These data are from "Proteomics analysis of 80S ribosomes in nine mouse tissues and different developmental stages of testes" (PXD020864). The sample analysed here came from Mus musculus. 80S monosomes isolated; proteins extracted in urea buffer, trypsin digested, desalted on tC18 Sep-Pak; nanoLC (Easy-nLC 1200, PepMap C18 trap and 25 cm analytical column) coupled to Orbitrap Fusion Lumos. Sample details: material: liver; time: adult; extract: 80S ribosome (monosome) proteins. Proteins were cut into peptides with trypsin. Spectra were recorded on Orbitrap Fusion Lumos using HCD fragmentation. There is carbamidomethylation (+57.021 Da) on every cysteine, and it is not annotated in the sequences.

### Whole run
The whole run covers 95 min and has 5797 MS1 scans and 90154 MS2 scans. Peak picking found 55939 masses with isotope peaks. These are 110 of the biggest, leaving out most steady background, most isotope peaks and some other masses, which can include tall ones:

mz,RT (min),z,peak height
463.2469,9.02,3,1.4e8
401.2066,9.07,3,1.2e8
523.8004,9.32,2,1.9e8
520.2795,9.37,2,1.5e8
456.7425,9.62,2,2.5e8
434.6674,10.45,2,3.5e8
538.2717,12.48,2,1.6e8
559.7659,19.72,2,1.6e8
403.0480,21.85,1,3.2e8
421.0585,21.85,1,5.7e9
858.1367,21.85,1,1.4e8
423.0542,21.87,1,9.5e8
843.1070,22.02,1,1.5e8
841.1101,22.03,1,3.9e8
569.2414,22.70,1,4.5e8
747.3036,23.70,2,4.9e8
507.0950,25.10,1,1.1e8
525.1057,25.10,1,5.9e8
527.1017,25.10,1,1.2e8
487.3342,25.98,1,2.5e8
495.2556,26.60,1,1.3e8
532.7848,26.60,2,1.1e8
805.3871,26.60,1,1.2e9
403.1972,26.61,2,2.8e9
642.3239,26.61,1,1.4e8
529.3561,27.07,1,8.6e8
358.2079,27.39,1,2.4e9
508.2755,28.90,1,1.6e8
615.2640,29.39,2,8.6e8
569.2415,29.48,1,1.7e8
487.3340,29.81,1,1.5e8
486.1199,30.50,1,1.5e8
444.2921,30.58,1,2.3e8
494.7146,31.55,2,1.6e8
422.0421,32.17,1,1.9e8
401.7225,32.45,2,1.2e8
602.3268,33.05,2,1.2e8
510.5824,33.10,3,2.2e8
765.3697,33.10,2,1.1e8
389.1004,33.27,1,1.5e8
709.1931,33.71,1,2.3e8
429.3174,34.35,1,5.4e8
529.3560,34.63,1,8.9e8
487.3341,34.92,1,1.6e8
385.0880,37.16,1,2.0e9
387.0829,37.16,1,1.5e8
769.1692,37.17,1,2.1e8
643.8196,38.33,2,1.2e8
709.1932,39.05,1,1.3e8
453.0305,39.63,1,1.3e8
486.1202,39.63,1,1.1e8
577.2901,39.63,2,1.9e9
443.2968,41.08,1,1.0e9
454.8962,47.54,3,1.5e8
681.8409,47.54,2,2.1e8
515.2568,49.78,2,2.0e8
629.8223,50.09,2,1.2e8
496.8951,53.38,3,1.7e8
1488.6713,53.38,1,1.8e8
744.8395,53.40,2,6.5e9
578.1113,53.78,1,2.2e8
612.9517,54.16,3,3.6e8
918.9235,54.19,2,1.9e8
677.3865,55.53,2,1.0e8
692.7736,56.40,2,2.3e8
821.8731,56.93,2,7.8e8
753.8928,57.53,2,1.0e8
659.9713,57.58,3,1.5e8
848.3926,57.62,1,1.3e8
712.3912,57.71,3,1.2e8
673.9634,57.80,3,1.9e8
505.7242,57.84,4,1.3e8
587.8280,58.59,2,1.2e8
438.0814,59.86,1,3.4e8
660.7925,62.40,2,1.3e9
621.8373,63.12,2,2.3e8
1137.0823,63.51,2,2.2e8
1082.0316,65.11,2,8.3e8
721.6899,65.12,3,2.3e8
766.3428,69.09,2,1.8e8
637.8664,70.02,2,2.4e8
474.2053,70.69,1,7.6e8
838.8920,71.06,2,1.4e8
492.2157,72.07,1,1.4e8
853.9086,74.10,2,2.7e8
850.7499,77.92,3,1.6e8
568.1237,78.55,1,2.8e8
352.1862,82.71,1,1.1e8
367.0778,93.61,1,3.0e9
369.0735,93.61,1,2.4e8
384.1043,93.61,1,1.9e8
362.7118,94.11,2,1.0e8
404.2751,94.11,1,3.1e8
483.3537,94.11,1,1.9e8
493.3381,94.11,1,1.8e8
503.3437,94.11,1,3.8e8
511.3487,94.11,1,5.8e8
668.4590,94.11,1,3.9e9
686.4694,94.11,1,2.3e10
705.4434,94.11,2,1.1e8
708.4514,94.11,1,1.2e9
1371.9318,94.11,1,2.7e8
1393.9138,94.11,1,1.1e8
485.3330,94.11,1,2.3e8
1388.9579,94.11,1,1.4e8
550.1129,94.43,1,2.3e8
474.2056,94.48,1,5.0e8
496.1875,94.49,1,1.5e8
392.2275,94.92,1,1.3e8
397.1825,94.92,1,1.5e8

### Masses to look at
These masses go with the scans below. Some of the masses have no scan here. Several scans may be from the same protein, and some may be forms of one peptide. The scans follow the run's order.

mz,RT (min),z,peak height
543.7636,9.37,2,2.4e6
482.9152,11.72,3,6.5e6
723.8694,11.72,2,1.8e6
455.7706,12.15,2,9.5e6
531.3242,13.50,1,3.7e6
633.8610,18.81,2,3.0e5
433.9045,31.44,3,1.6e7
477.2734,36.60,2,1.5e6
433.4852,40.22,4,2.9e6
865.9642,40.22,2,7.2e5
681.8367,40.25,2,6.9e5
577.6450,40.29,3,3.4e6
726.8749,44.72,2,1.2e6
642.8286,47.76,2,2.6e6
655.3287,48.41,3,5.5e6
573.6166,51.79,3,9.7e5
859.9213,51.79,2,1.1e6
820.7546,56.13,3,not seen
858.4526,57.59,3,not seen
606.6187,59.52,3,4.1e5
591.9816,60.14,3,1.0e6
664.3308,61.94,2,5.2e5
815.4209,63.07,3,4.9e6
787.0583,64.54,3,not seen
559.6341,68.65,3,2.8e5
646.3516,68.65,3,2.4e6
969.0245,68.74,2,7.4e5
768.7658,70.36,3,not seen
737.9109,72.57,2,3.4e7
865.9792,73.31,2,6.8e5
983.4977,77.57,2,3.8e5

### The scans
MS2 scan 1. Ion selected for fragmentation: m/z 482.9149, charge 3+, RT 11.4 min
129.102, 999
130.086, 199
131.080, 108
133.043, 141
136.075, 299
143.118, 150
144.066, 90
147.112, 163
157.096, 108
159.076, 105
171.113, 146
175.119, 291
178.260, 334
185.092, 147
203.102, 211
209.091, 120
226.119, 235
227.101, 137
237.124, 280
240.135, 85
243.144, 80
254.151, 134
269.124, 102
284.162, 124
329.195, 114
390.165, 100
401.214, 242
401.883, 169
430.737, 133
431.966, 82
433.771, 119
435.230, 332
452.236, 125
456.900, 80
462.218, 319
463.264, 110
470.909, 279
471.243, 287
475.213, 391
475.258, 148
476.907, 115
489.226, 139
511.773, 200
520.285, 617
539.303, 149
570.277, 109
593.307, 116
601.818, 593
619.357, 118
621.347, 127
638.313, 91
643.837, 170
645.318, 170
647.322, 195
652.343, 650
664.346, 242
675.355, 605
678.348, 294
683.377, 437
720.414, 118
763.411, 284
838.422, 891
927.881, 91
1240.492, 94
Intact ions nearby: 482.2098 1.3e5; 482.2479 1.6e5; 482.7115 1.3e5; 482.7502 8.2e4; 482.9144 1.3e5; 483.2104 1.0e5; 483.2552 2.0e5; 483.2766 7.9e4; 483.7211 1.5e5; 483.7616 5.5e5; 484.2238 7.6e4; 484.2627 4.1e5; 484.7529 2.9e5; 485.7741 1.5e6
Best hit: (+42.01)-TTYNNKGPKPER (confidence 0.99)
Source protein: 4-hydroxyphenylpyruvate dioxygenase (Hpd, P49429)
What each peak is: 175.12 is y1; 401.21 is y3; 683.38 is y6; 463.26 is y8²⁺; 520.29 is y9²⁺; 601.82 is y10²⁺; 652.34 is y11²⁺; 435.23 is y11³⁺; 144.07 is b1; 511.77 is y9-NH3²⁺; 593.31 is y10-NH3²⁺; 227.10 is b2-H2O; 390.17 is b3-H2O; 476.91 is precursor-H2O³⁺; 136.08 is immonium Y

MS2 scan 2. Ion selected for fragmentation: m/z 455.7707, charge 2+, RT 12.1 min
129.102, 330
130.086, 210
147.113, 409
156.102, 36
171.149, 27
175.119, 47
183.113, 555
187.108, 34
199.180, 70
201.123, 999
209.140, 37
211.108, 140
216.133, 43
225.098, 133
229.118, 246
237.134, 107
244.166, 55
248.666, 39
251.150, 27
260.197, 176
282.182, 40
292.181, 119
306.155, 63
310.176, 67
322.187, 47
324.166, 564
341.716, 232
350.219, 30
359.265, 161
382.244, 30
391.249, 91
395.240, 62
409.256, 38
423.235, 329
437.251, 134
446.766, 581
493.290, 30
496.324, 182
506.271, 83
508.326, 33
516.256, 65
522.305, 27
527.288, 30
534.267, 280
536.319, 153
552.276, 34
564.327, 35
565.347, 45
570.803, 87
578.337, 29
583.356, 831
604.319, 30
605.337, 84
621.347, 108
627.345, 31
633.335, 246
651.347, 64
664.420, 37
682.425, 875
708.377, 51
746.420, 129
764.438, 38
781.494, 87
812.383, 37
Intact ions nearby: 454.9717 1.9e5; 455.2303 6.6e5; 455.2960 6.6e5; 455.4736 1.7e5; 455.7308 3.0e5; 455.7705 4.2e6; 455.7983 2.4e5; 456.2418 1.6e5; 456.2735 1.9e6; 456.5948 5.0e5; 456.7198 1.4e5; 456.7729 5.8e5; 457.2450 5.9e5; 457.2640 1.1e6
Best hit: EVVSHVIK (confidence 0.99)
Source protein: 4-hydroxyphenylpyruvate dioxygenase (Hpd, P49429)
What each peak is: 147.11 is y1; 260.20 is y2; 359.27 is y3; 496.32 is y4; 248.67 is y4²⁺; 583.36 is y5; 292.18 is y5²⁺; 682.43 is y6; 341.72 is y6²⁺; 781.49 is y7; 391.25 is y7²⁺; 229.12 is b2; 552.28 is b5; 651.35 is b6; 129.10 is y1-H2O; 130.09 is y1-NH3; 565.35 is y5-H2O; 664.42 is y6-H2O; 382.24 is y7-H2O²⁺; 211.11 is b2-H2O; 310.18 is b3-H2O; 534.27 is b5-H2O; 633.34 is b6-H2O; 746.42 is b7-H2O; 201.12 is a2; 446.77 is precursor-H2O²⁺; 187.11 is VS internal; 209.14 is HV-CO internal; 225.10 is SH internal; 237.13 is HV internal; 306.16 is VSH-H2O internal; 324.17 is VSH internal; 350.22 is HVI internal; 423.24 is VVSH internal; 437.25 is SHVI internal

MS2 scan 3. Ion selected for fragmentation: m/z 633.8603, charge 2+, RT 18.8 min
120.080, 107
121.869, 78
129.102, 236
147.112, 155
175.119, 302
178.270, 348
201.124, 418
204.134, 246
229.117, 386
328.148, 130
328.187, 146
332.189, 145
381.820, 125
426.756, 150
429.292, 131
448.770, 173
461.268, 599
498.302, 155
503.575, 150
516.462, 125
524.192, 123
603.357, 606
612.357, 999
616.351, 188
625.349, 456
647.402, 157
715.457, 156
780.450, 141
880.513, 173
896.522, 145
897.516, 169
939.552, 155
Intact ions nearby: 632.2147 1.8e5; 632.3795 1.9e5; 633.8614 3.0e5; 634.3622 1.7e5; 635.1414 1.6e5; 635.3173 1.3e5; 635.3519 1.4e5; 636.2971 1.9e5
Compared with scan 2, this peptide measures about 356.18 Da heavier. Shared peaks include that scan's b2 and y1. Shifted by that mass, divided by the ion's charge: that scan's y3 to 715.46 (y6 here), y4²⁺ to 426.76 (y7²⁺ here), y5 to 939.55 (y8 here).
Best hit: EVVSHVIK(+43.01)QGK (confidence 0.80); else other (confidence 0.20)
Source protein: 4-hydroxyphenylpyruvate dioxygenase (Hpd, P49429), if the peptide is right
What each peak is: 147.11 is y1; 204.13 is y2; 332.19 is y3; 715.46 is y6; 426.76 is y7²⁺; 939.55 is y8; 229.12 is b2; 328.19 is b3; 129.10 is y1-H2O; 461.27 is y8-H2O²⁺; 201.12 is a2; 625.35 is precursor-NH3²⁺

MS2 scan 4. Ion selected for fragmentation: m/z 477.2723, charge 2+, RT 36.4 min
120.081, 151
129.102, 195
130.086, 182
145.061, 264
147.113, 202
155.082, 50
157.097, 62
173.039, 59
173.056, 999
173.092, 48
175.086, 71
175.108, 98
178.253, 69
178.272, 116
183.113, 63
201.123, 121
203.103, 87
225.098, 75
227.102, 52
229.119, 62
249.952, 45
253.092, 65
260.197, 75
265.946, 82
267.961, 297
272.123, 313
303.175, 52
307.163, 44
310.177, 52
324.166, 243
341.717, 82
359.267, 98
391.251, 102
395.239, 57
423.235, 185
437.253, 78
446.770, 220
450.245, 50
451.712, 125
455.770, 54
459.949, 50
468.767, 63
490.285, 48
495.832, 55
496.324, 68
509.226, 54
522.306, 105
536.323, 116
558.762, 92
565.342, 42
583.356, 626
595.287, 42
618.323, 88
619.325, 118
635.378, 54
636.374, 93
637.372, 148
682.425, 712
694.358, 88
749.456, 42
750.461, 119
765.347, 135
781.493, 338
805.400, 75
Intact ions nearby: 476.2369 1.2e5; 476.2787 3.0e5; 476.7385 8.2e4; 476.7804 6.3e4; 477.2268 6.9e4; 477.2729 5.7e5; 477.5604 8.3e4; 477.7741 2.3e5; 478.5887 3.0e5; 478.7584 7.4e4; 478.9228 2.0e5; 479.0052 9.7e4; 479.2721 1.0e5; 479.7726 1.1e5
Relative to scan 2, this peptide measures about 43.00 Da heavier. Recurring here: scan 2's y2, y3, y4, y5, y6, y6²⁺, y7 and y7²⁺. Moved by the same mass: scan 2's b2 to 272.12, b5 to 595.29, b6 to 694.36.
Best hit: (+43.01)-EVVSHVIK (confidence 0.90)
Source protein: 4-hydroxyphenylpyruvate dioxygenase (Hpd, P49429)
What each peak is: 147.11 is y1; 260.20 is y2; 359.27 is y3; 496.32 is y4; 583.36 is y5; 682.43 is y6; 341.72 is y6²⁺; 781.49 is y7; 391.25 is y7²⁺; 173.06 is b1; 272.12 is b2; 595.29 is b5; 694.36 is b6; 129.10 is y1-H2O; 130.09 is y1-NH3; 565.34 is y5-H2O; 145.06 is a1; 468.77 is precursor-NH3²⁺; 225.10 is SH internal; 324.17 is VSH internal; 423.24 is VVSH internal; 437.25 is SHVI internal

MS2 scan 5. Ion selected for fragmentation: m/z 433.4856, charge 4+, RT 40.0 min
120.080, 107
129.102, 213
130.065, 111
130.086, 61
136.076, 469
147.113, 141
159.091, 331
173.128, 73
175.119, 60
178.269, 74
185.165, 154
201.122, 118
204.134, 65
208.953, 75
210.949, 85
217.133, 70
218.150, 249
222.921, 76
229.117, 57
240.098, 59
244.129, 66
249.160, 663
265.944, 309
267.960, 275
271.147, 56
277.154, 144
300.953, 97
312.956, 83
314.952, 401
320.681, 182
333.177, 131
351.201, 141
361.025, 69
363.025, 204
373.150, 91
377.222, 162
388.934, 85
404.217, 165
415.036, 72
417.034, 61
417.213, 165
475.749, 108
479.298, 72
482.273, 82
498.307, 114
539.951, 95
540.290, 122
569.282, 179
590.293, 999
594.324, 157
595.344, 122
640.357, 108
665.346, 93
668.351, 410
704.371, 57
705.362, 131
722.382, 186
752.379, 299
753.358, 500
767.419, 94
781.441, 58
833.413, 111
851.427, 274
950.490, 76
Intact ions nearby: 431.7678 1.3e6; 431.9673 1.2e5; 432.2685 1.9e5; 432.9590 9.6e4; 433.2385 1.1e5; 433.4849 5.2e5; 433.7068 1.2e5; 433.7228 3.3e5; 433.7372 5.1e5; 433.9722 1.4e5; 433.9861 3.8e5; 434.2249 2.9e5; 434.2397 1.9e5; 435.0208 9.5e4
Best hit: IVREPWVEQDKFGK (confidence 0.99)
Source protein: 4-hydroxyphenylpyruvate dioxygenase (Hpd, P49429)
What each peak is: 147.11 is y1; 204.13 is y2; 351.20 is y3; 479.30 is y4; 594.32 is y5; 722.38 is y6; 851.43 is y7; 950.49 is y8; 475.75 is y8²⁺; 539.95 is y13³⁺; 498.31 is b4; 781.44 is b6; 129.10 is y1-H2O; 130.09 is y1-NH3; 704.37 is y6-H2O; 705.36 is y6-NH3; 833.41 is y7-H2O; 417.21 is y7-H2O²⁺; 185.17 is a2; 482.27 is VREP internal; 569.28 is REPW internal; 120.08 is immonium F; 159.09 is immonium W; 540.29 is y13³⁺ 13C
Probable co-eluting peptide: LYWADAK, 2+, precursor 433.72. Ions: 218.15 is y2; 277.15 is b2; 333.18 is y3; 404.22 is y4; 590.29 is y5; 753.36 is y6

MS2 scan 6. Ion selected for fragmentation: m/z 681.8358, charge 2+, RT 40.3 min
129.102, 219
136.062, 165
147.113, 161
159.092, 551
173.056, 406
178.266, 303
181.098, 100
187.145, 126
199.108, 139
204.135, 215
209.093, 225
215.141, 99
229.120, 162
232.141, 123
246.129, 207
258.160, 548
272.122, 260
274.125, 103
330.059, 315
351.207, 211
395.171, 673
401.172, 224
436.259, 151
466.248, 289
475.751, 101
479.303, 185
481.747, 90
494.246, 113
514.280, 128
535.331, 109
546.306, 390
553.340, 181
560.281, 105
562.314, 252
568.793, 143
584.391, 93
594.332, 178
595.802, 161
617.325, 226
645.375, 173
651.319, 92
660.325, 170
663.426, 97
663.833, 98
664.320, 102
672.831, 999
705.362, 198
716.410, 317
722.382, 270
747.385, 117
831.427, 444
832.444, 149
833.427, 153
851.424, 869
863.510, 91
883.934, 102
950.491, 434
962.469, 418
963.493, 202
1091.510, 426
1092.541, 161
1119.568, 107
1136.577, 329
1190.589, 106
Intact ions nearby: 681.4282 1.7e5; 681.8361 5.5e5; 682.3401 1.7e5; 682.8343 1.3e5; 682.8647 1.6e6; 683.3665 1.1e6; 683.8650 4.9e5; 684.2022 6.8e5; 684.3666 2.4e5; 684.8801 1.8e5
Relative to scan 5, this peptide measures about 368.26 Da lighter. Shared peaks include scan 5's y2, y3, y4, y5, y6, y7, y8 and y8²⁺.
Best hit: EPWVEQDKFGK (confidence 0.99)
Source protein: 4-hydroxyphenylpyruvate dioxygenase (Hpd, P49429)
What each peak is: 147.11 is y1; 204.14 is y2; 351.21 is y3; 479.30 is y4; 594.33 is y5; 722.38 is y6; 851.42 is y7; 950.49 is y8; 475.75 is y8²⁺; 1136.58 is y9; 568.79 is y9²⁺; 617.33 is y10²⁺; 129.10 is y1-H2O; 705.36 is y6-NH3; 833.43 is y7-H2O; 1119.57 is y9-NH3; 560.28 is y9-NH3²⁺; 209.09 is b2-H2O; 395.17 is b3-H2O; 494.25 is b4-H2O; 199.11 is a2; 672.83 is precursor-H2O²⁺; 229.12 is VE internal; 159.09 is immonium W

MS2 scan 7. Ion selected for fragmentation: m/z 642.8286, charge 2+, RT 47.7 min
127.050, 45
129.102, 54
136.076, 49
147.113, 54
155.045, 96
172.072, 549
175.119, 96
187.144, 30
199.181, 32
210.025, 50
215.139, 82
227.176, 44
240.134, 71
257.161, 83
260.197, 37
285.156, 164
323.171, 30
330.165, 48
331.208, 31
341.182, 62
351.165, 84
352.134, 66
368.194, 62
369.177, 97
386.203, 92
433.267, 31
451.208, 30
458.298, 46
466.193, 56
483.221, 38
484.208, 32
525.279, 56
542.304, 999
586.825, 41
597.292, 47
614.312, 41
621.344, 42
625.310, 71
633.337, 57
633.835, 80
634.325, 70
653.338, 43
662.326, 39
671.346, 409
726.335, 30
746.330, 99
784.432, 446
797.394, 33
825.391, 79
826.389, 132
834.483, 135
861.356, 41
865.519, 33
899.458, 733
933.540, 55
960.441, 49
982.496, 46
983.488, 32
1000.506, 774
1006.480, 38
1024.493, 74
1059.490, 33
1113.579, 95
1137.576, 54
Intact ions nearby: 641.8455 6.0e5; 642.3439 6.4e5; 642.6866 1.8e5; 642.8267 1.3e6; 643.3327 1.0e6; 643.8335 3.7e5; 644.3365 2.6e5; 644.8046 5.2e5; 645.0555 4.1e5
Best hit: GNLTDLEPNGVR (confidence 0.99)
Source protein: 4-hydroxyphenylpyruvate dioxygenase (Hpd, P49429)
What each peak is: 175.12 is y1; 331.21 is y3; 542.30 is y5; 671.35 is y6; 784.43 is y7; 899.46 is y8; 1000.51 is y9; 1113.58 is y10; 172.07 is b2; 285.16 is b3; 386.20 is b4; 614.31 is b6; 525.28 is y5-NH3; 653.34 is y6-H2O; 982.50 is y9-H2O; 983.49 is y9-NH3; 155.05 is b2-NH3; 368.19 is b4-H2O; 369.18 is b4-NH3; 483.22 is b5-H2O; 484.21 is b5-NH3; 597.29 is b6-NH3; 726.34 is b7-NH3; 257.16 is a3; 187.14 is LT-CO internal; 215.14 is LT internal; 330.17 is LTD internal

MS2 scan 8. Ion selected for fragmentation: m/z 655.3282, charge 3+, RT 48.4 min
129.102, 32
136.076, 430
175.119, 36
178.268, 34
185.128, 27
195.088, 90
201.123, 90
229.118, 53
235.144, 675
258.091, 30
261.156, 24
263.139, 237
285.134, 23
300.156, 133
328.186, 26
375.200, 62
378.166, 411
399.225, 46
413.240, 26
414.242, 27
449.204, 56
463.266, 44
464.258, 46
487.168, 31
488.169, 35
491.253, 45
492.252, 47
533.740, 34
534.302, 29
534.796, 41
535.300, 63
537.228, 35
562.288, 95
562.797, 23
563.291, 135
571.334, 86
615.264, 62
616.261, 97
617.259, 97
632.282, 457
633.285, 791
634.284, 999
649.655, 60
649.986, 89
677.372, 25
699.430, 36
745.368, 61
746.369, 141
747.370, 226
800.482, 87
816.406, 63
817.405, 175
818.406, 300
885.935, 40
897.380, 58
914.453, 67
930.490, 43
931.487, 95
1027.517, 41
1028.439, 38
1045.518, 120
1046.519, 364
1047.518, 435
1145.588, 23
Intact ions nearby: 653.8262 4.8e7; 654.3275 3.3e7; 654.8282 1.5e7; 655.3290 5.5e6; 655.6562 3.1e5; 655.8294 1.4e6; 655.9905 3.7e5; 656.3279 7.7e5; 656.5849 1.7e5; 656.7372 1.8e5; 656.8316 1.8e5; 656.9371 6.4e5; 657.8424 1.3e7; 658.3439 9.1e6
Best hit: HGSWGSGLNMHTKPWIR (confidence 0.90)
Source protein: S-methylmethionine--homocysteine S-methyltransferase BHMT2 (Bhmt2, Q91WS4)
What each peak is: 175.12 is y1; 571.33 is y4; 699.43 is y5; 800.48 is y6; 534.80 is y8²⁺; 195.09 is b2; 633.29 is b12²⁺; 649.66 is precursor-NH3³⁺; 649.99 is precursor-NH3³⁺ 13C

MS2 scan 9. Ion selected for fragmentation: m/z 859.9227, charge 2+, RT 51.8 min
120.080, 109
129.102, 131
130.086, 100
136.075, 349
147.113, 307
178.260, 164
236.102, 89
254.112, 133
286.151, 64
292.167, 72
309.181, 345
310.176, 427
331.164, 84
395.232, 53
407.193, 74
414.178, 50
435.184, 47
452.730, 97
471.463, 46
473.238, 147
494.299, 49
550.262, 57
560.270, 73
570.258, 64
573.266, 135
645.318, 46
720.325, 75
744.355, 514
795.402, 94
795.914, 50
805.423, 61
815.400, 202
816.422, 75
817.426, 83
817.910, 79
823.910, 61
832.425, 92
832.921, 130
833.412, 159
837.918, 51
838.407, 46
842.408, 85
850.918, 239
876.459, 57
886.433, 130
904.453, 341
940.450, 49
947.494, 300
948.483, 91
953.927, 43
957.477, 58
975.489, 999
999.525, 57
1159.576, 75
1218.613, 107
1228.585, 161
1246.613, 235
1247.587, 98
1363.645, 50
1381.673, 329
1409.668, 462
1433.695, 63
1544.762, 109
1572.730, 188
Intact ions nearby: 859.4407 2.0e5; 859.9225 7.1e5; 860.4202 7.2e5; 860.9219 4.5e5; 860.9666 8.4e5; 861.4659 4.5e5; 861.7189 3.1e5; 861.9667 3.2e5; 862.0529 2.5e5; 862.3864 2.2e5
Best hit: ERGTEFLAAPSSYYK (confidence 0.99)
Source protein: 4-hydroxyphenylpyruvate dioxygenase (Hpd, P49429)
What each peak is: 147.11 is y1; 310.18 is y2; 473.24 is y3; 560.27 is y4; 744.36 is y6; 815.40 is y7; 886.43 is y8; 999.53 is y9; 1433.70 is y13; 795.40 is y14²⁺; 286.15 is b2; 573.27 is b5; 720.33 is b6; 833.41 is b7; 904.45 is b8; 452.73 is b8²⁺; 975.49 is b9; 1159.58 is b11; 1246.61 is b12; 1409.67 is b13; 1572.73 is b14; 129.10 is y1-H2O; 130.09 is y1-NH3; 292.17 is y2-H2O; 957.48 is b9-H2O; 1228.59 is b12-H2O; 805.42 is a7; 876.46 is a8; 947.49 is a9; 1218.61 is a12; 1381.67 is a13; 850.92 is precursor-H2O²⁺; 435.18 is GTEF internal; 120.08 is immonium F; 136.08 is immonium Y

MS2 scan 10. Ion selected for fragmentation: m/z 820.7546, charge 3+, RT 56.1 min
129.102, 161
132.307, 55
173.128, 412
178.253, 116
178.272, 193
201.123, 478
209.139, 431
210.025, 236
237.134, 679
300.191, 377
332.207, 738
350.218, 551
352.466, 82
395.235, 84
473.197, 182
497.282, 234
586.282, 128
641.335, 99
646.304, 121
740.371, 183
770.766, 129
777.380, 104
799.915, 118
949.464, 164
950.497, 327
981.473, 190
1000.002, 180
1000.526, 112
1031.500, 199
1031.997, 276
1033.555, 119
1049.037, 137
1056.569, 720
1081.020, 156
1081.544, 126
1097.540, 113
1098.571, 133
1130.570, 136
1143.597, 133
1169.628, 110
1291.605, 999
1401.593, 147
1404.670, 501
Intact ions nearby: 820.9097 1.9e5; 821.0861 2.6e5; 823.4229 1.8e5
Best hit: SIVVTNYEESIKM(+15.99)PINEPAPGR (confidence 0.90)
Source protein: 4-hydroxyphenylpyruvate dioxygenase (Hpd, P49429)
What each peak is: 497.28 is y5; 740.37 is y7; 950.50 is y9; 1097.54 is y10; 1031.50 is y18²⁺; 1081.02 is y19²⁺; 1130.57 is y20²⁺; 201.12 is b2; 300.19 is b3; 1049.04 is y19-CH4SO²⁺; 1098.57 is y20-CH4SO²⁺; 173.13 is a2; 1032.00 is y18²⁺ 13C

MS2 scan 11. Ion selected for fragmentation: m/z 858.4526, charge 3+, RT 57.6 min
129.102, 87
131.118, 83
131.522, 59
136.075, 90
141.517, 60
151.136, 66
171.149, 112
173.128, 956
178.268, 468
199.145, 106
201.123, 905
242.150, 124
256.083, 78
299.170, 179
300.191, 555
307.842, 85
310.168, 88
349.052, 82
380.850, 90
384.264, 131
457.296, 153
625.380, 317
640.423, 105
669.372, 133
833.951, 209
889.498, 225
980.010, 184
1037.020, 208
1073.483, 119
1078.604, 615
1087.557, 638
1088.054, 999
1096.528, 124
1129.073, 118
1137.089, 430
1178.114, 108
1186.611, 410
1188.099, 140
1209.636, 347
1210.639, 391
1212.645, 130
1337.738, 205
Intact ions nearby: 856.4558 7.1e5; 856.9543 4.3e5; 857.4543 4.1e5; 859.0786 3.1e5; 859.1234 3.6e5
Best hit: SIVVTNYEESIKMPINEPAPGRK via the M+1 peak (confidence 0.99)
Source protein: 4-hydroxyphenylpyruvate dioxygenase (Hpd, P49429)
What each peak is: 457.30 is y4; 625.38 is y6; 1078.60 is y10; 1209.64 is y11; 1337.74 is y12; 669.37 is y12²⁺; 833.95 is y15²⁺; 980.01 is y17²⁺; 1037.02 is y18²⁺; 1087.56 is y19²⁺; 1137.09 is y20²⁺; 1186.61 is y21²⁺; 201.12 is b2; 300.19 is b3; 129.10 is y1-H2O; 1178.11 is y21-NH3²⁺; 173.13 is a2; 171.15 is VV-CO internal; 199.15 is VV internal; 136.08 is immonium Y; 1088.05 is y19²⁺ 13C; 1210.64 is y11 13C

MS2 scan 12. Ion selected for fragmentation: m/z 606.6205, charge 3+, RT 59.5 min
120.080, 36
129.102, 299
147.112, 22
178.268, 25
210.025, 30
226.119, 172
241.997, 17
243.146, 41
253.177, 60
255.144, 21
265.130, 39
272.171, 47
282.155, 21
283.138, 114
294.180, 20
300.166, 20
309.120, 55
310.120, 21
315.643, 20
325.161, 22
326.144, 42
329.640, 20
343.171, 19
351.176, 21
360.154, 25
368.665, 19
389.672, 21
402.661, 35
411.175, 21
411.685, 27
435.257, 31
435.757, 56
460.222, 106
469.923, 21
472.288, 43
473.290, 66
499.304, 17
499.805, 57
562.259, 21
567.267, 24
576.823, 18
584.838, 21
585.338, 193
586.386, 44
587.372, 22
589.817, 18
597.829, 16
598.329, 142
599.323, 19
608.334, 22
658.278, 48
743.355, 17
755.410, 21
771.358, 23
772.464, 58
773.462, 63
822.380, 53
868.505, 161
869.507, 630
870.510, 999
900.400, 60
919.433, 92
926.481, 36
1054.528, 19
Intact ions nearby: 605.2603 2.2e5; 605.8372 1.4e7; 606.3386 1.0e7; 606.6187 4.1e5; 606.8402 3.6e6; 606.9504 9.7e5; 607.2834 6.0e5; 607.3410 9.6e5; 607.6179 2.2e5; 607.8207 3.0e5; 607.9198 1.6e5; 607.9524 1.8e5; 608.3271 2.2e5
Best hit: (+43.01)-HNHQGFGAGNFNSLFK (confidence 0.35); else other (confidence 0.65)
Source protein: 4-hydroxyphenylpyruvate dioxygenase (Hpd, P49429), if the peptide is right
What each peak is: 147.11 is y1; 294.18 is y2; 608.33 is y5; 755.41 is y6; 926.48 is y8; 1054.53 is y10; 411.18 is b7²⁺; 129.10 is y1-H2O; 402.66 is b7-NH3²⁺; 120.08 is immonium F

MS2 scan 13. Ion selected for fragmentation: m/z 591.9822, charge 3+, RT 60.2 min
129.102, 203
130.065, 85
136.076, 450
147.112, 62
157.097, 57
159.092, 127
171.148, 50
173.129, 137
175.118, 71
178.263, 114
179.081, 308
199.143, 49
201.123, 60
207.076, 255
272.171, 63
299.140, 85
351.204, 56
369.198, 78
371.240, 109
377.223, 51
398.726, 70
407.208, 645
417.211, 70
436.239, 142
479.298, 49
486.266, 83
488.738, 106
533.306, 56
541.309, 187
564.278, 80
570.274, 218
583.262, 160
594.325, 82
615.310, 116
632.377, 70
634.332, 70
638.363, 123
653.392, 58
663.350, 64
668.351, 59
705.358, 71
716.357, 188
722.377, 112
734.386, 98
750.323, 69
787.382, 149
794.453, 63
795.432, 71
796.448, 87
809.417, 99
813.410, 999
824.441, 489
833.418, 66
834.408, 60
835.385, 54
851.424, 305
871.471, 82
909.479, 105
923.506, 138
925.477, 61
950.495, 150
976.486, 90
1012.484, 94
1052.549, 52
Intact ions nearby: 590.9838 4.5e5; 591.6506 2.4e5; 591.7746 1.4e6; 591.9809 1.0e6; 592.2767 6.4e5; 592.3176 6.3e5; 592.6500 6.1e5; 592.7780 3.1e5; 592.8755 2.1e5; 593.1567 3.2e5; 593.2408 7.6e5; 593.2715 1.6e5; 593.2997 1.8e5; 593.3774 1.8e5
Against scan 5, this peptide measures about 43.01 Da heavier. The peaks in common include that scan's y1, y3, y4, y5, y6, y7 and y8. Shifted by that mass: that scan's b4 to 541.31, b6 to 824.44.
Best hit: (+43.01)-IVREPWVEQDKFGK (confidence 0.80); else other (confidence 0.20)
Source protein: 4-hydroxyphenylpyruvate dioxygenase (Hpd, P49429), if the peptide is right
What each peak is: 147.11 is y1; 351.20 is y3; 479.30 is y4; 594.33 is y5; 722.38 is y6; 851.42 is y7; 950.50 is y8; 809.42 is y13²⁺; 157.10 is b1; 541.31 is b4; 638.36 is b5; 824.44 is b6; 923.51 is b7; 1052.55 is b8; 705.36 is y6-NH3; 833.42 is y7-H2O; 834.41 is y7-NH3; 417.21 is y7-H2O²⁺; 129.10 is a1; 796.45 is a6; 159.09 is immonium W

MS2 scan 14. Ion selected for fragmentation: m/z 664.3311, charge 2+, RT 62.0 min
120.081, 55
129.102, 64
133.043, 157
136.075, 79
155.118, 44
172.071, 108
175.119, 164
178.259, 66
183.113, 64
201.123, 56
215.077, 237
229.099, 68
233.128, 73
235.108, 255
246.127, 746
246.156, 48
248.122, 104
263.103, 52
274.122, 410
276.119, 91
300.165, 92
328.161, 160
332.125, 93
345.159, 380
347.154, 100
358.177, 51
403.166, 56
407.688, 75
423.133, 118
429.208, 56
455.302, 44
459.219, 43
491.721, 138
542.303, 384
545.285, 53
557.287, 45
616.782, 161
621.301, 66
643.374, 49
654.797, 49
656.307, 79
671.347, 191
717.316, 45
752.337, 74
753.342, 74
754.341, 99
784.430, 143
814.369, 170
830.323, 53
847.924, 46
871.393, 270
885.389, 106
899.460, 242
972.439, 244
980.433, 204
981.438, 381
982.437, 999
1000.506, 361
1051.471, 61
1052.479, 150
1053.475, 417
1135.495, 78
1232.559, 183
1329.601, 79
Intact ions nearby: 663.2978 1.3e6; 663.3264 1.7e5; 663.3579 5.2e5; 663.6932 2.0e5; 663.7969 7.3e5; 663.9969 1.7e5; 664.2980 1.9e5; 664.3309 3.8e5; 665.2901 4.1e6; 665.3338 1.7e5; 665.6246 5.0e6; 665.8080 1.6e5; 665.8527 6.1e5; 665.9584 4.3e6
Relative to scan 7, this peptide measures about 43.00 Da heavier. Shared peaks include scan 7's y1, y5, y6, y7, y8 and y9. Moved by the same mass: that scan's b2 to 215.08, b3 to 328.16, b4 to 429.21.
Best hit: (+43.01)-GNLTDLEPNGVR (confidence 0.85); else other (confidence 0.15)
Source protein: 4-hydroxyphenylpyruvate dioxygenase (Hpd, P49429)
What each peak is: 175.12 is y1; 542.30 is y5; 671.35 is y6; 784.43 is y7; 899.46 is y8; 1000.51 is y9; 215.08 is b2; 328.16 is b3; 429.21 is b4; 980.43 is b9-NH3; 300.17 is a3

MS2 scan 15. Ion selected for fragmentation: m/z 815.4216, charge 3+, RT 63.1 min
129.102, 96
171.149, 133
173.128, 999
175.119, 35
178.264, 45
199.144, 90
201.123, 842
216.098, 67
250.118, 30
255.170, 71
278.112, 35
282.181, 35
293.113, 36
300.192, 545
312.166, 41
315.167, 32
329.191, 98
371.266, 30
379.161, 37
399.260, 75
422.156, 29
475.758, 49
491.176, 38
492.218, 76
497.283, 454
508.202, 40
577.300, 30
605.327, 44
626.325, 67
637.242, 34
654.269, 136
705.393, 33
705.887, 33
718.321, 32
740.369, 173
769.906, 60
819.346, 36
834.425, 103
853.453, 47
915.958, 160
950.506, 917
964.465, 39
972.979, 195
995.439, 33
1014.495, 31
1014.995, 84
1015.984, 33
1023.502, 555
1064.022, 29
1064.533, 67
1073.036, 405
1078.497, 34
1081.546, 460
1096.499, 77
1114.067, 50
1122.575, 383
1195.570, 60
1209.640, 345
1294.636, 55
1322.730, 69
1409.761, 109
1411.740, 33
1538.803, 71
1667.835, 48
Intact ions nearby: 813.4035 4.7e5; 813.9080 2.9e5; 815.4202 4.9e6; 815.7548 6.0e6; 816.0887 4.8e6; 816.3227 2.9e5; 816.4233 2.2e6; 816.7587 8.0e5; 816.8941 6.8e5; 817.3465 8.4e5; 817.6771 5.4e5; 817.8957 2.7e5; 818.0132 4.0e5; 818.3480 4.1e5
Compared with scan 10, this peptide measures about 16.00 Da lighter. Recurring here: that scan's b2, b3, y5, y7 and y9. Moved by the same mass, divided by the ion's charge: that scan's y10 to 1081.55, y18²⁺ to 1023.50, y19²⁺ to 1073.04, y20²⁺ to 1122.58.
Best hit: SIVVTNYEESIKMPINEPAPGR (confidence 0.99)
Source protein: 4-hydroxyphenylpyruvate dioxygenase (Hpd, P49429)
What each peak is: 175.12 is y1; 329.19 is y3; 497.28 is y5; 626.33 is y6; 740.37 is y7; 853.45 is y8; 950.51 is y9; 475.76 is y9²⁺; 1081.55 is y10; 1209.64 is y11; 605.33 is y11²⁺; 1322.73 is y12; 1409.76 is y13; 1538.80 is y14; 769.91 is y14²⁺; 1667.84 is y15; 834.43 is y15²⁺; 915.96 is y16²⁺; 972.98 is y17²⁺; 1023.50 is y18²⁺; 1073.04 is y19²⁺; 1122.58 is y20²⁺; 201.12 is b2; 300.19 is b3; 399.26 is b4; 312.17 is y3-NH3; 964.47 is y17-NH3²⁺; 1015.00 is y18-NH3²⁺; 1064.02 is y19-H2O²⁺; 1114.07 is y20-NH3²⁺; 282.18 is b3-H2O; 1014.50 is b18-NH3²⁺; 173.13 is a2; 371.27 is a4; 171.15 is VV-CO internal; 199.14 is VV internal; 216.10 is TN internal; 250.12 is NY-CO internal; 278.11 is NY internal; 293.11 is YE internal; 315.17 is VTN internal; 379.16 is TNY internal; 422.16 is YEE internal; 508.20 is TNYE internal; 1064.53 is y19-H2O²⁺ 13C

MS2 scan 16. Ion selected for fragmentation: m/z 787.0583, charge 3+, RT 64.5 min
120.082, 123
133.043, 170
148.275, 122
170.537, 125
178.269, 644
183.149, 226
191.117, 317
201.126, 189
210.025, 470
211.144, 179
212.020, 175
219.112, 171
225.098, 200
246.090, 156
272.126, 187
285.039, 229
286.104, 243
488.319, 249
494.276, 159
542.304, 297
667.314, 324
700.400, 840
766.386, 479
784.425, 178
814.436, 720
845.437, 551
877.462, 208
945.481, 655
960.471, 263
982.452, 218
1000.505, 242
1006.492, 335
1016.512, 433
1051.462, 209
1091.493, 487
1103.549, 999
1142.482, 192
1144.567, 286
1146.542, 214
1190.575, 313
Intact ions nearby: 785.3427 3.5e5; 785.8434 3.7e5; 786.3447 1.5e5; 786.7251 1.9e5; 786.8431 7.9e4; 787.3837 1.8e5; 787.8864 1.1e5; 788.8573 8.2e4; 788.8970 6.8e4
Against scan 7, this peptide measures about 1074.51 Da heavier. The peaks in common include that scan's y5, y7 and y9.
Best hit: AFEEEQALRGN(+0.98)LTDLEPNGVR (confidence 0.55); else AFEEEQ(+0.98)ALRGNLTDLEPNGVR (confidence 0.15); else other (confidence 0.30)
The site of the modification is ambiguous.
Source protein: 4-hydroxyphenylpyruvate dioxygenase (Hpd, P49429), if the peptide is right
What each peak is, assuming the first: 542.30 is y5; 784.43 is y7; 1000.51 is y9; 877.46 is y16²⁺; 1006.49 is y18²⁺; 1144.57 is y20²⁺; 219.11 is b2; 191.12 is a2; 120.08 is immonium F

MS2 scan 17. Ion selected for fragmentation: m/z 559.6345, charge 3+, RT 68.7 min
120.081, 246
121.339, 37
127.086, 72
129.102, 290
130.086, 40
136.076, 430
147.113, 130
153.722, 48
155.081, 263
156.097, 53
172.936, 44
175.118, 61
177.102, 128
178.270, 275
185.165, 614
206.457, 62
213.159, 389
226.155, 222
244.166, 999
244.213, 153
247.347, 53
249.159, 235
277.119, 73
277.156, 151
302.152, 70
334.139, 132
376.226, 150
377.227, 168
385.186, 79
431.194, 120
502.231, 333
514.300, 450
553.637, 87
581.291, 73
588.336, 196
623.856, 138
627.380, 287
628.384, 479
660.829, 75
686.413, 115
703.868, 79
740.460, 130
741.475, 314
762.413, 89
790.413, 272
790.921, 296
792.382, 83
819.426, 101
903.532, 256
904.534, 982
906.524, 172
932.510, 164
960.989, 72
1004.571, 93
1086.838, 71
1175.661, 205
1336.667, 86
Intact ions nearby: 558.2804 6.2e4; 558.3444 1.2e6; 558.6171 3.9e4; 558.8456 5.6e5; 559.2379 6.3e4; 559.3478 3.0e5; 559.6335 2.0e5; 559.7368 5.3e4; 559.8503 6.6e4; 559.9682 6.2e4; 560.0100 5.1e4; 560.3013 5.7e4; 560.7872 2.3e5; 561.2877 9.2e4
Best hit: PGFEAPTYKDTLLPK (confidence 0.99)
Source protein: 4-hydroxyphenylpyruvate dioxygenase (Hpd, P49429)
What each peak is: 147.11 is y1; 244.17 is y2; 686.41 is y6; 1175.66 is y10; 588.34 is y10²⁺; 623.86 is y11²⁺; 790.41 is y14²⁺; 155.08 is b2; 302.15 is b3; 431.19 is b4; 502.23 is b5; 660.83 is b12²⁺; 129.10 is y1-H2O; 130.09 is y1-NH3; 226.16 is y2-H2O; 127.09 is a2; 553.64 is precursor-H2O³⁺; 334.14 is GFE internal; 120.08 is immonium F; 136.08 is immonium Y; 790.92 is y14²⁺ 13C

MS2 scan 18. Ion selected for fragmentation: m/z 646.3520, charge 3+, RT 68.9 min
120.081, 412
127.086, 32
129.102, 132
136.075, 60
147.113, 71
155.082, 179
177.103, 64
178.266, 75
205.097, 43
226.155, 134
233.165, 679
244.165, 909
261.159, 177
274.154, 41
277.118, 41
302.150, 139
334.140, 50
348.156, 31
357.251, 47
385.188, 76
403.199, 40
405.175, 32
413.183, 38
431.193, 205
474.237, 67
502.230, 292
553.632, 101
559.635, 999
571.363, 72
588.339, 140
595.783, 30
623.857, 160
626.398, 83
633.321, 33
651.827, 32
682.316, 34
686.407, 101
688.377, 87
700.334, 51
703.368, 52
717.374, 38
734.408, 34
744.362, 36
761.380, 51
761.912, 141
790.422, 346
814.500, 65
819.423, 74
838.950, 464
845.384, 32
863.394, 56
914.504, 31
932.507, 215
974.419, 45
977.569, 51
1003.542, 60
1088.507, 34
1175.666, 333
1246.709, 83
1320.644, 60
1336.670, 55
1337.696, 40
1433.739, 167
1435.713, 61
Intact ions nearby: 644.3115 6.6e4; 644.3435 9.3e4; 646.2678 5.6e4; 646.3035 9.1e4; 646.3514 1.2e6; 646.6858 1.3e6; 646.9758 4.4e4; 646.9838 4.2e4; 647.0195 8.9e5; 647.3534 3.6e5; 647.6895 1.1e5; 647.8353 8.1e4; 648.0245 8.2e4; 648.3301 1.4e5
Against scan 17, this peptide measures about 260.15 Da heavier. The two peak together, so the shorter may have broken off the longer in the ion source. Recurring here: scan 17's y1, y2, y6, y10, y10²⁺, y11²⁺ and y14²⁺.
Best hit: FLPGFEAPTYKDTLLPK (confidence 0.99)
Source protein: 4-hydroxyphenylpyruvate dioxygenase (Hpd, P49429)
What each peak is: 147.11 is y1; 244.17 is y2; 357.25 is y3; 686.41 is y6; 814.50 is y7; 977.57 is y8; 1175.67 is y10; 588.34 is y10²⁺; 1246.71 is y11; 623.86 is y11²⁺; 688.38 is y12²⁺; 761.91 is y13²⁺; 790.42 is y14²⁺; 838.95 is y15²⁺; 559.64 is y15³⁺; 261.16 is b2; 129.10 is y1-H2O; 226.16 is y2-H2O; 744.36 is b7-H2O; 233.17 is a2; 127.09 is PG-CO internal; 155.08 is PG internal; 177.10 is GF-CO internal; 205.10 is GF internal; 277.12 is FE internal; 302.15 is PGF internal; 334.14 is GFE internal; 348.16 is FEA internal; 405.18 is GFEA internal; 431.19 is PGFE internal; 502.23 is PGFEA internal; 120.08 is immonium F; 136.08 is immonium Y

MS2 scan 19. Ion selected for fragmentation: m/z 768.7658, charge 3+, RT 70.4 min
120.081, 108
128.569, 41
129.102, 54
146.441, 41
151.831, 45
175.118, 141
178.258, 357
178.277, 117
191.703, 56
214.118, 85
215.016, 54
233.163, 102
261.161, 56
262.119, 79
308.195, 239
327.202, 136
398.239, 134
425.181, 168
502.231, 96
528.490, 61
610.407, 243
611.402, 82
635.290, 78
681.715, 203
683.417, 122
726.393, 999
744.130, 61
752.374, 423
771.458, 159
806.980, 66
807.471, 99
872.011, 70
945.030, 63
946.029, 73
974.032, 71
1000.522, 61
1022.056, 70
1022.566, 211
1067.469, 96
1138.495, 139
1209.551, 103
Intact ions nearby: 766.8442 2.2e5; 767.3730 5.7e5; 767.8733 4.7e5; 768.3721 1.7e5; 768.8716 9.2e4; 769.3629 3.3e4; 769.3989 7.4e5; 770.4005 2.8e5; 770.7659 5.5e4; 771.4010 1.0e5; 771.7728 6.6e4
Best hit: FLPGFEAPTYKDTLLPKLPR via the M+1 peak (confidence 0.90)
Source protein: 4-hydroxyphenylpyruvate dioxygenase (Hpd, P49429)
What each peak is: 175.12 is y1; 610.41 is y5; 771.46 is y13²⁺; 806.98 is y14²⁺; 945.03 is y16²⁺; 1022.06 is y18²⁺; 681.72 is y18³⁺; 261.16 is b2; 233.16 is a2; 120.08 is immonium F; 1022.57 is y18²⁺ 13C

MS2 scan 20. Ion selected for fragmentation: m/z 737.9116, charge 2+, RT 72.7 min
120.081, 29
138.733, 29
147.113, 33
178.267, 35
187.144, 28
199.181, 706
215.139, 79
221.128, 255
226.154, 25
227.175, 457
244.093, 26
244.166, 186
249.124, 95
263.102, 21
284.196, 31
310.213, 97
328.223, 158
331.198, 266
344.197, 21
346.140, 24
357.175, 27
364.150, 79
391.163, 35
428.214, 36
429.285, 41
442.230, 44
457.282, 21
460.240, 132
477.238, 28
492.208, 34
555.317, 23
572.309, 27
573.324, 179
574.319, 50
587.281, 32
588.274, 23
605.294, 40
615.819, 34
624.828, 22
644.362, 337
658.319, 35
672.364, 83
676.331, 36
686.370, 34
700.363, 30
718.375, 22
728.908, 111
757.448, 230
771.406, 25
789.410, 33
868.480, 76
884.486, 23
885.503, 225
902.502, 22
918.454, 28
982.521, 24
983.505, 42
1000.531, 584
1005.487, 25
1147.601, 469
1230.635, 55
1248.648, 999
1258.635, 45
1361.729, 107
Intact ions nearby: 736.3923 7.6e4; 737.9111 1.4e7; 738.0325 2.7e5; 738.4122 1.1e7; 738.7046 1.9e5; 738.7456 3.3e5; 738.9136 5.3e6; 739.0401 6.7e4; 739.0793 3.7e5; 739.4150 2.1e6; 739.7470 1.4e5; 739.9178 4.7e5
Best hit: ILTFDQLALESPK (confidence 0.99)
Source protein: Large ribosomal subunit protein eL18 (Rpl18, P35980)
What each peak is: 147.11 is y1; 244.17 is y2; 331.20 is y3; 460.24 is y4; 573.32 is y5; 644.36 is y6; 757.45 is y7; 885.50 is y8; 1000.53 is y9; 1147.60 is y10; 1248.65 is y11; 624.83 is y11²⁺; 1361.73 is y12; 227.18 is b2; 328.22 is b3; 718.38 is b6; 902.50 is b8; 226.15 is y2-H2O; 442.23 is y4-H2O; 555.32 is y5-H2O; 868.48 is y8-NH3; 982.52 is y9-H2O; 983.51 is y9-NH3; 1230.64 is y11-H2O; 615.82 is y11-H2O²⁺; 672.36 is y12-H2O²⁺; 310.21 is b3-H2O; 457.28 is b4-H2O; 572.31 is b5-H2O; 700.36 is b6-H2O; 884.49 is b8-H2O; 199.18 is a2; 728.91 is precursor-H2O²⁺; 187.14 is LT-CO internal; 215.14 is LT internal; 221.13 is TF-CO internal; 244.09 is DQ internal; 249.12 is TF internal; 263.10 is FD internal; 346.14 is TFD-H2O internal; 357.18 is DQL internal; 364.15 is TFD internal; 391.16 is FDQ internal; 428.21 is DQLA internal; 477.24 is LTFD internal; 492.21 is TFDQ internal; 120.08 is immonium F

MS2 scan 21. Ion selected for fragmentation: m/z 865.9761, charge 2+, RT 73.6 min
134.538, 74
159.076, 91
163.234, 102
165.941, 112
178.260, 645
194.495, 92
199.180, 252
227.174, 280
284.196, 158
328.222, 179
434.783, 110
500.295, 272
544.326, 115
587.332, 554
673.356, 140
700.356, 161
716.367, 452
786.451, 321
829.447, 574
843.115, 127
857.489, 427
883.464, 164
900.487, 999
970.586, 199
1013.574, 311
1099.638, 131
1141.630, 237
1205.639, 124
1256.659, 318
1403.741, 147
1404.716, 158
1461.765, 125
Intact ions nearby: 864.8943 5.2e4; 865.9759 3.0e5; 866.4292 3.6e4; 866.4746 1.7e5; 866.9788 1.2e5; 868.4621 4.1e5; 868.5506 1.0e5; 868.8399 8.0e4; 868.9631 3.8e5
Compared with scan 20, this peptide measures about 256.13 Da heavier. Recurring here: that scan's b2 and b3. Moved by the same mass: that scan's y2 to 500.30 (y4 here), y3 to 587.33 (y5 here), y4 to 716.37 (y6 here), y5 to 829.45 (y7 here), y6 to 900.49 (y8 here).
Best hit: ILTFDQLALESPK(+43.01)GR (confidence 0.90)
Source protein: Large ribosomal subunit protein eL18 (Rpl18, P35980)
What each peak is: 500.30 is y4; 587.33 is y5; 716.37 is y6; 829.45 is y7; 900.49 is y8; 1013.57 is y9; 1141.63 is y10; 1256.66 is y11; 1403.74 is y12; 227.17 is b2; 328.22 is b3; 883.46 is y8-NH3; 700.36 is b6-H2O; 199.18 is a2

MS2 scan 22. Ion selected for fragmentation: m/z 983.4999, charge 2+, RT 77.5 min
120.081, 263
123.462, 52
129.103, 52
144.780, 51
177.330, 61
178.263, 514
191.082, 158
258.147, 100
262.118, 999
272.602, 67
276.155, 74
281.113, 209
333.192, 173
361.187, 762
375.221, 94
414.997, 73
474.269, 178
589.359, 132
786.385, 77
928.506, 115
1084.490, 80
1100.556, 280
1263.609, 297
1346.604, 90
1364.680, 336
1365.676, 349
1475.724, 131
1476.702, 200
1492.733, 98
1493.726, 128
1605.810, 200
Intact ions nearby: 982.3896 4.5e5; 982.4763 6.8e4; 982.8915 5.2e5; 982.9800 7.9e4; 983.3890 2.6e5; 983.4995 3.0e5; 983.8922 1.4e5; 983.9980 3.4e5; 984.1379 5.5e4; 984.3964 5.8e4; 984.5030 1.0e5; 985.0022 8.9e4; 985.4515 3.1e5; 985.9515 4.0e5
Best hit: (+43.01)-FAVLQTYGDTTHTLVEK (confidence 0.90)
Source protein: 4-hydroxyphenylpyruvate dioxygenase (Hpd, P49429)
What each peak is: 276.16 is y2; 375.22 is y3; 589.36 is y5; 928.51 is y8; 1100.56 is y10; 1263.61 is y11; 1364.68 is y12; 1492.73 is y13; 1605.81 is y14; 191.08 is b1; 262.12 is b2; 361.19 is b3; 474.27 is b4; 129.10 is y1-H2O; 258.15 is y2-H2O; 333.19 is a3; 120.08 is immonium F; 1365.68 is y12 13C; 1493.73 is y13 13C

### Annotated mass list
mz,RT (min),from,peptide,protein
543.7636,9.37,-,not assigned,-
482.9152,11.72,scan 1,(+42.01)-TTYNNKGPKPER,Hpd
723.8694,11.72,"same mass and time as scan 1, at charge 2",(+42.01)-TTYNNKGPKPER,Hpd
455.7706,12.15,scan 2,EVVSHVIK,Hpd
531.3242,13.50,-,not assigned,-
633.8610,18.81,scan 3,EVVSHVIK(+43.01)QGK (uncertain),"Hpd, if the peptide is right"
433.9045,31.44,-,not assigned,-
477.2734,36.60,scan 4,(+43.01)-EVVSHVIK,Hpd
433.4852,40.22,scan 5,IVREPWVEQDKFGK,Hpd
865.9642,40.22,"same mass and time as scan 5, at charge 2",IVREPWVEQDKFGK,Hpd
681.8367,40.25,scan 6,EPWVEQDKFGK,Hpd
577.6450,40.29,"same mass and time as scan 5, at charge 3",IVREPWVEQDKFGK,Hpd
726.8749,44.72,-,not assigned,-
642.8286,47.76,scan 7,GNLTDLEPNGVR,Hpd
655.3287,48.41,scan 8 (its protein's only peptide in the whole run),HGSWGSGLNMHTKPWIR,Bhmt2 (rests on one peptide)
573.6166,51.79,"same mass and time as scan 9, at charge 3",ERGTEFLAAPSSYYK,Hpd
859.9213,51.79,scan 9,ERGTEFLAAPSSYYK,Hpd
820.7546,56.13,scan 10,SIVVTNYEESIKM(+15.99)PINEPAPGR,Hpd
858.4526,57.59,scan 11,SIVVTNYEESIKMPINEPAPGRK via the M+1 peak,Hpd
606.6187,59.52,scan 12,(+43.01)-HNHQGFGAGNFNSLFK (only a guess),"Hpd, if the peptide is right"
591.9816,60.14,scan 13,(+43.01)-IVREPWVEQDKFGK (uncertain),"Hpd, if the peptide is right"
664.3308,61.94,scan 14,(+43.01)-GNLTDLEPNGVR,Hpd
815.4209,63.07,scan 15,SIVVTNYEESIKMPINEPAPGR,Hpd
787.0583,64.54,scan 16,AFEEEQALRGN(+0.98)LTDLEPNGVR (uncertain),"Hpd, if the peptide is right"
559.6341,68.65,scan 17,PGFEAPTYKDTLLPK,Hpd
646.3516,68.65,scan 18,FLPGFEAPTYKDTLLPK,Hpd
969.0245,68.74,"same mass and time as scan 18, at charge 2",FLPGFEAPTYKDTLLPK,Hpd
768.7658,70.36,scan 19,FLPGFEAPTYKDTLLPKLPR via the M+1 peak,Hpd
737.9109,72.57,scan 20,ILTFDQLALESPK,Rpl18
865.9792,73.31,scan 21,ILTFDQLALESPK(+43.01)GR,Rpl18
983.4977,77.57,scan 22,(+43.01)-FAVLQTYGDTTHTLVEK,Hpd

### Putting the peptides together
- Scans 1, 2, 4, 5, 6, 7, 9, 10, 11, 14, 15, 17, 18, 19 and 22: 12 peptides of 4-hydroxyphenylpyruvate dioxygenase (Hpd, P49429). These scans cover residues 2-13, 56-63, 117-130, 133-149, 156-175, 226-248, 283-297 and 379-390 of its 393 residues. Scans 3, 12, 13 and 16 may belong here too.
- Scans 20 and 21: 2 peptides of Large ribosomal subunit protein eL18 (Rpl18, P35980). These scans cover residues 120-134 of its 188 residues.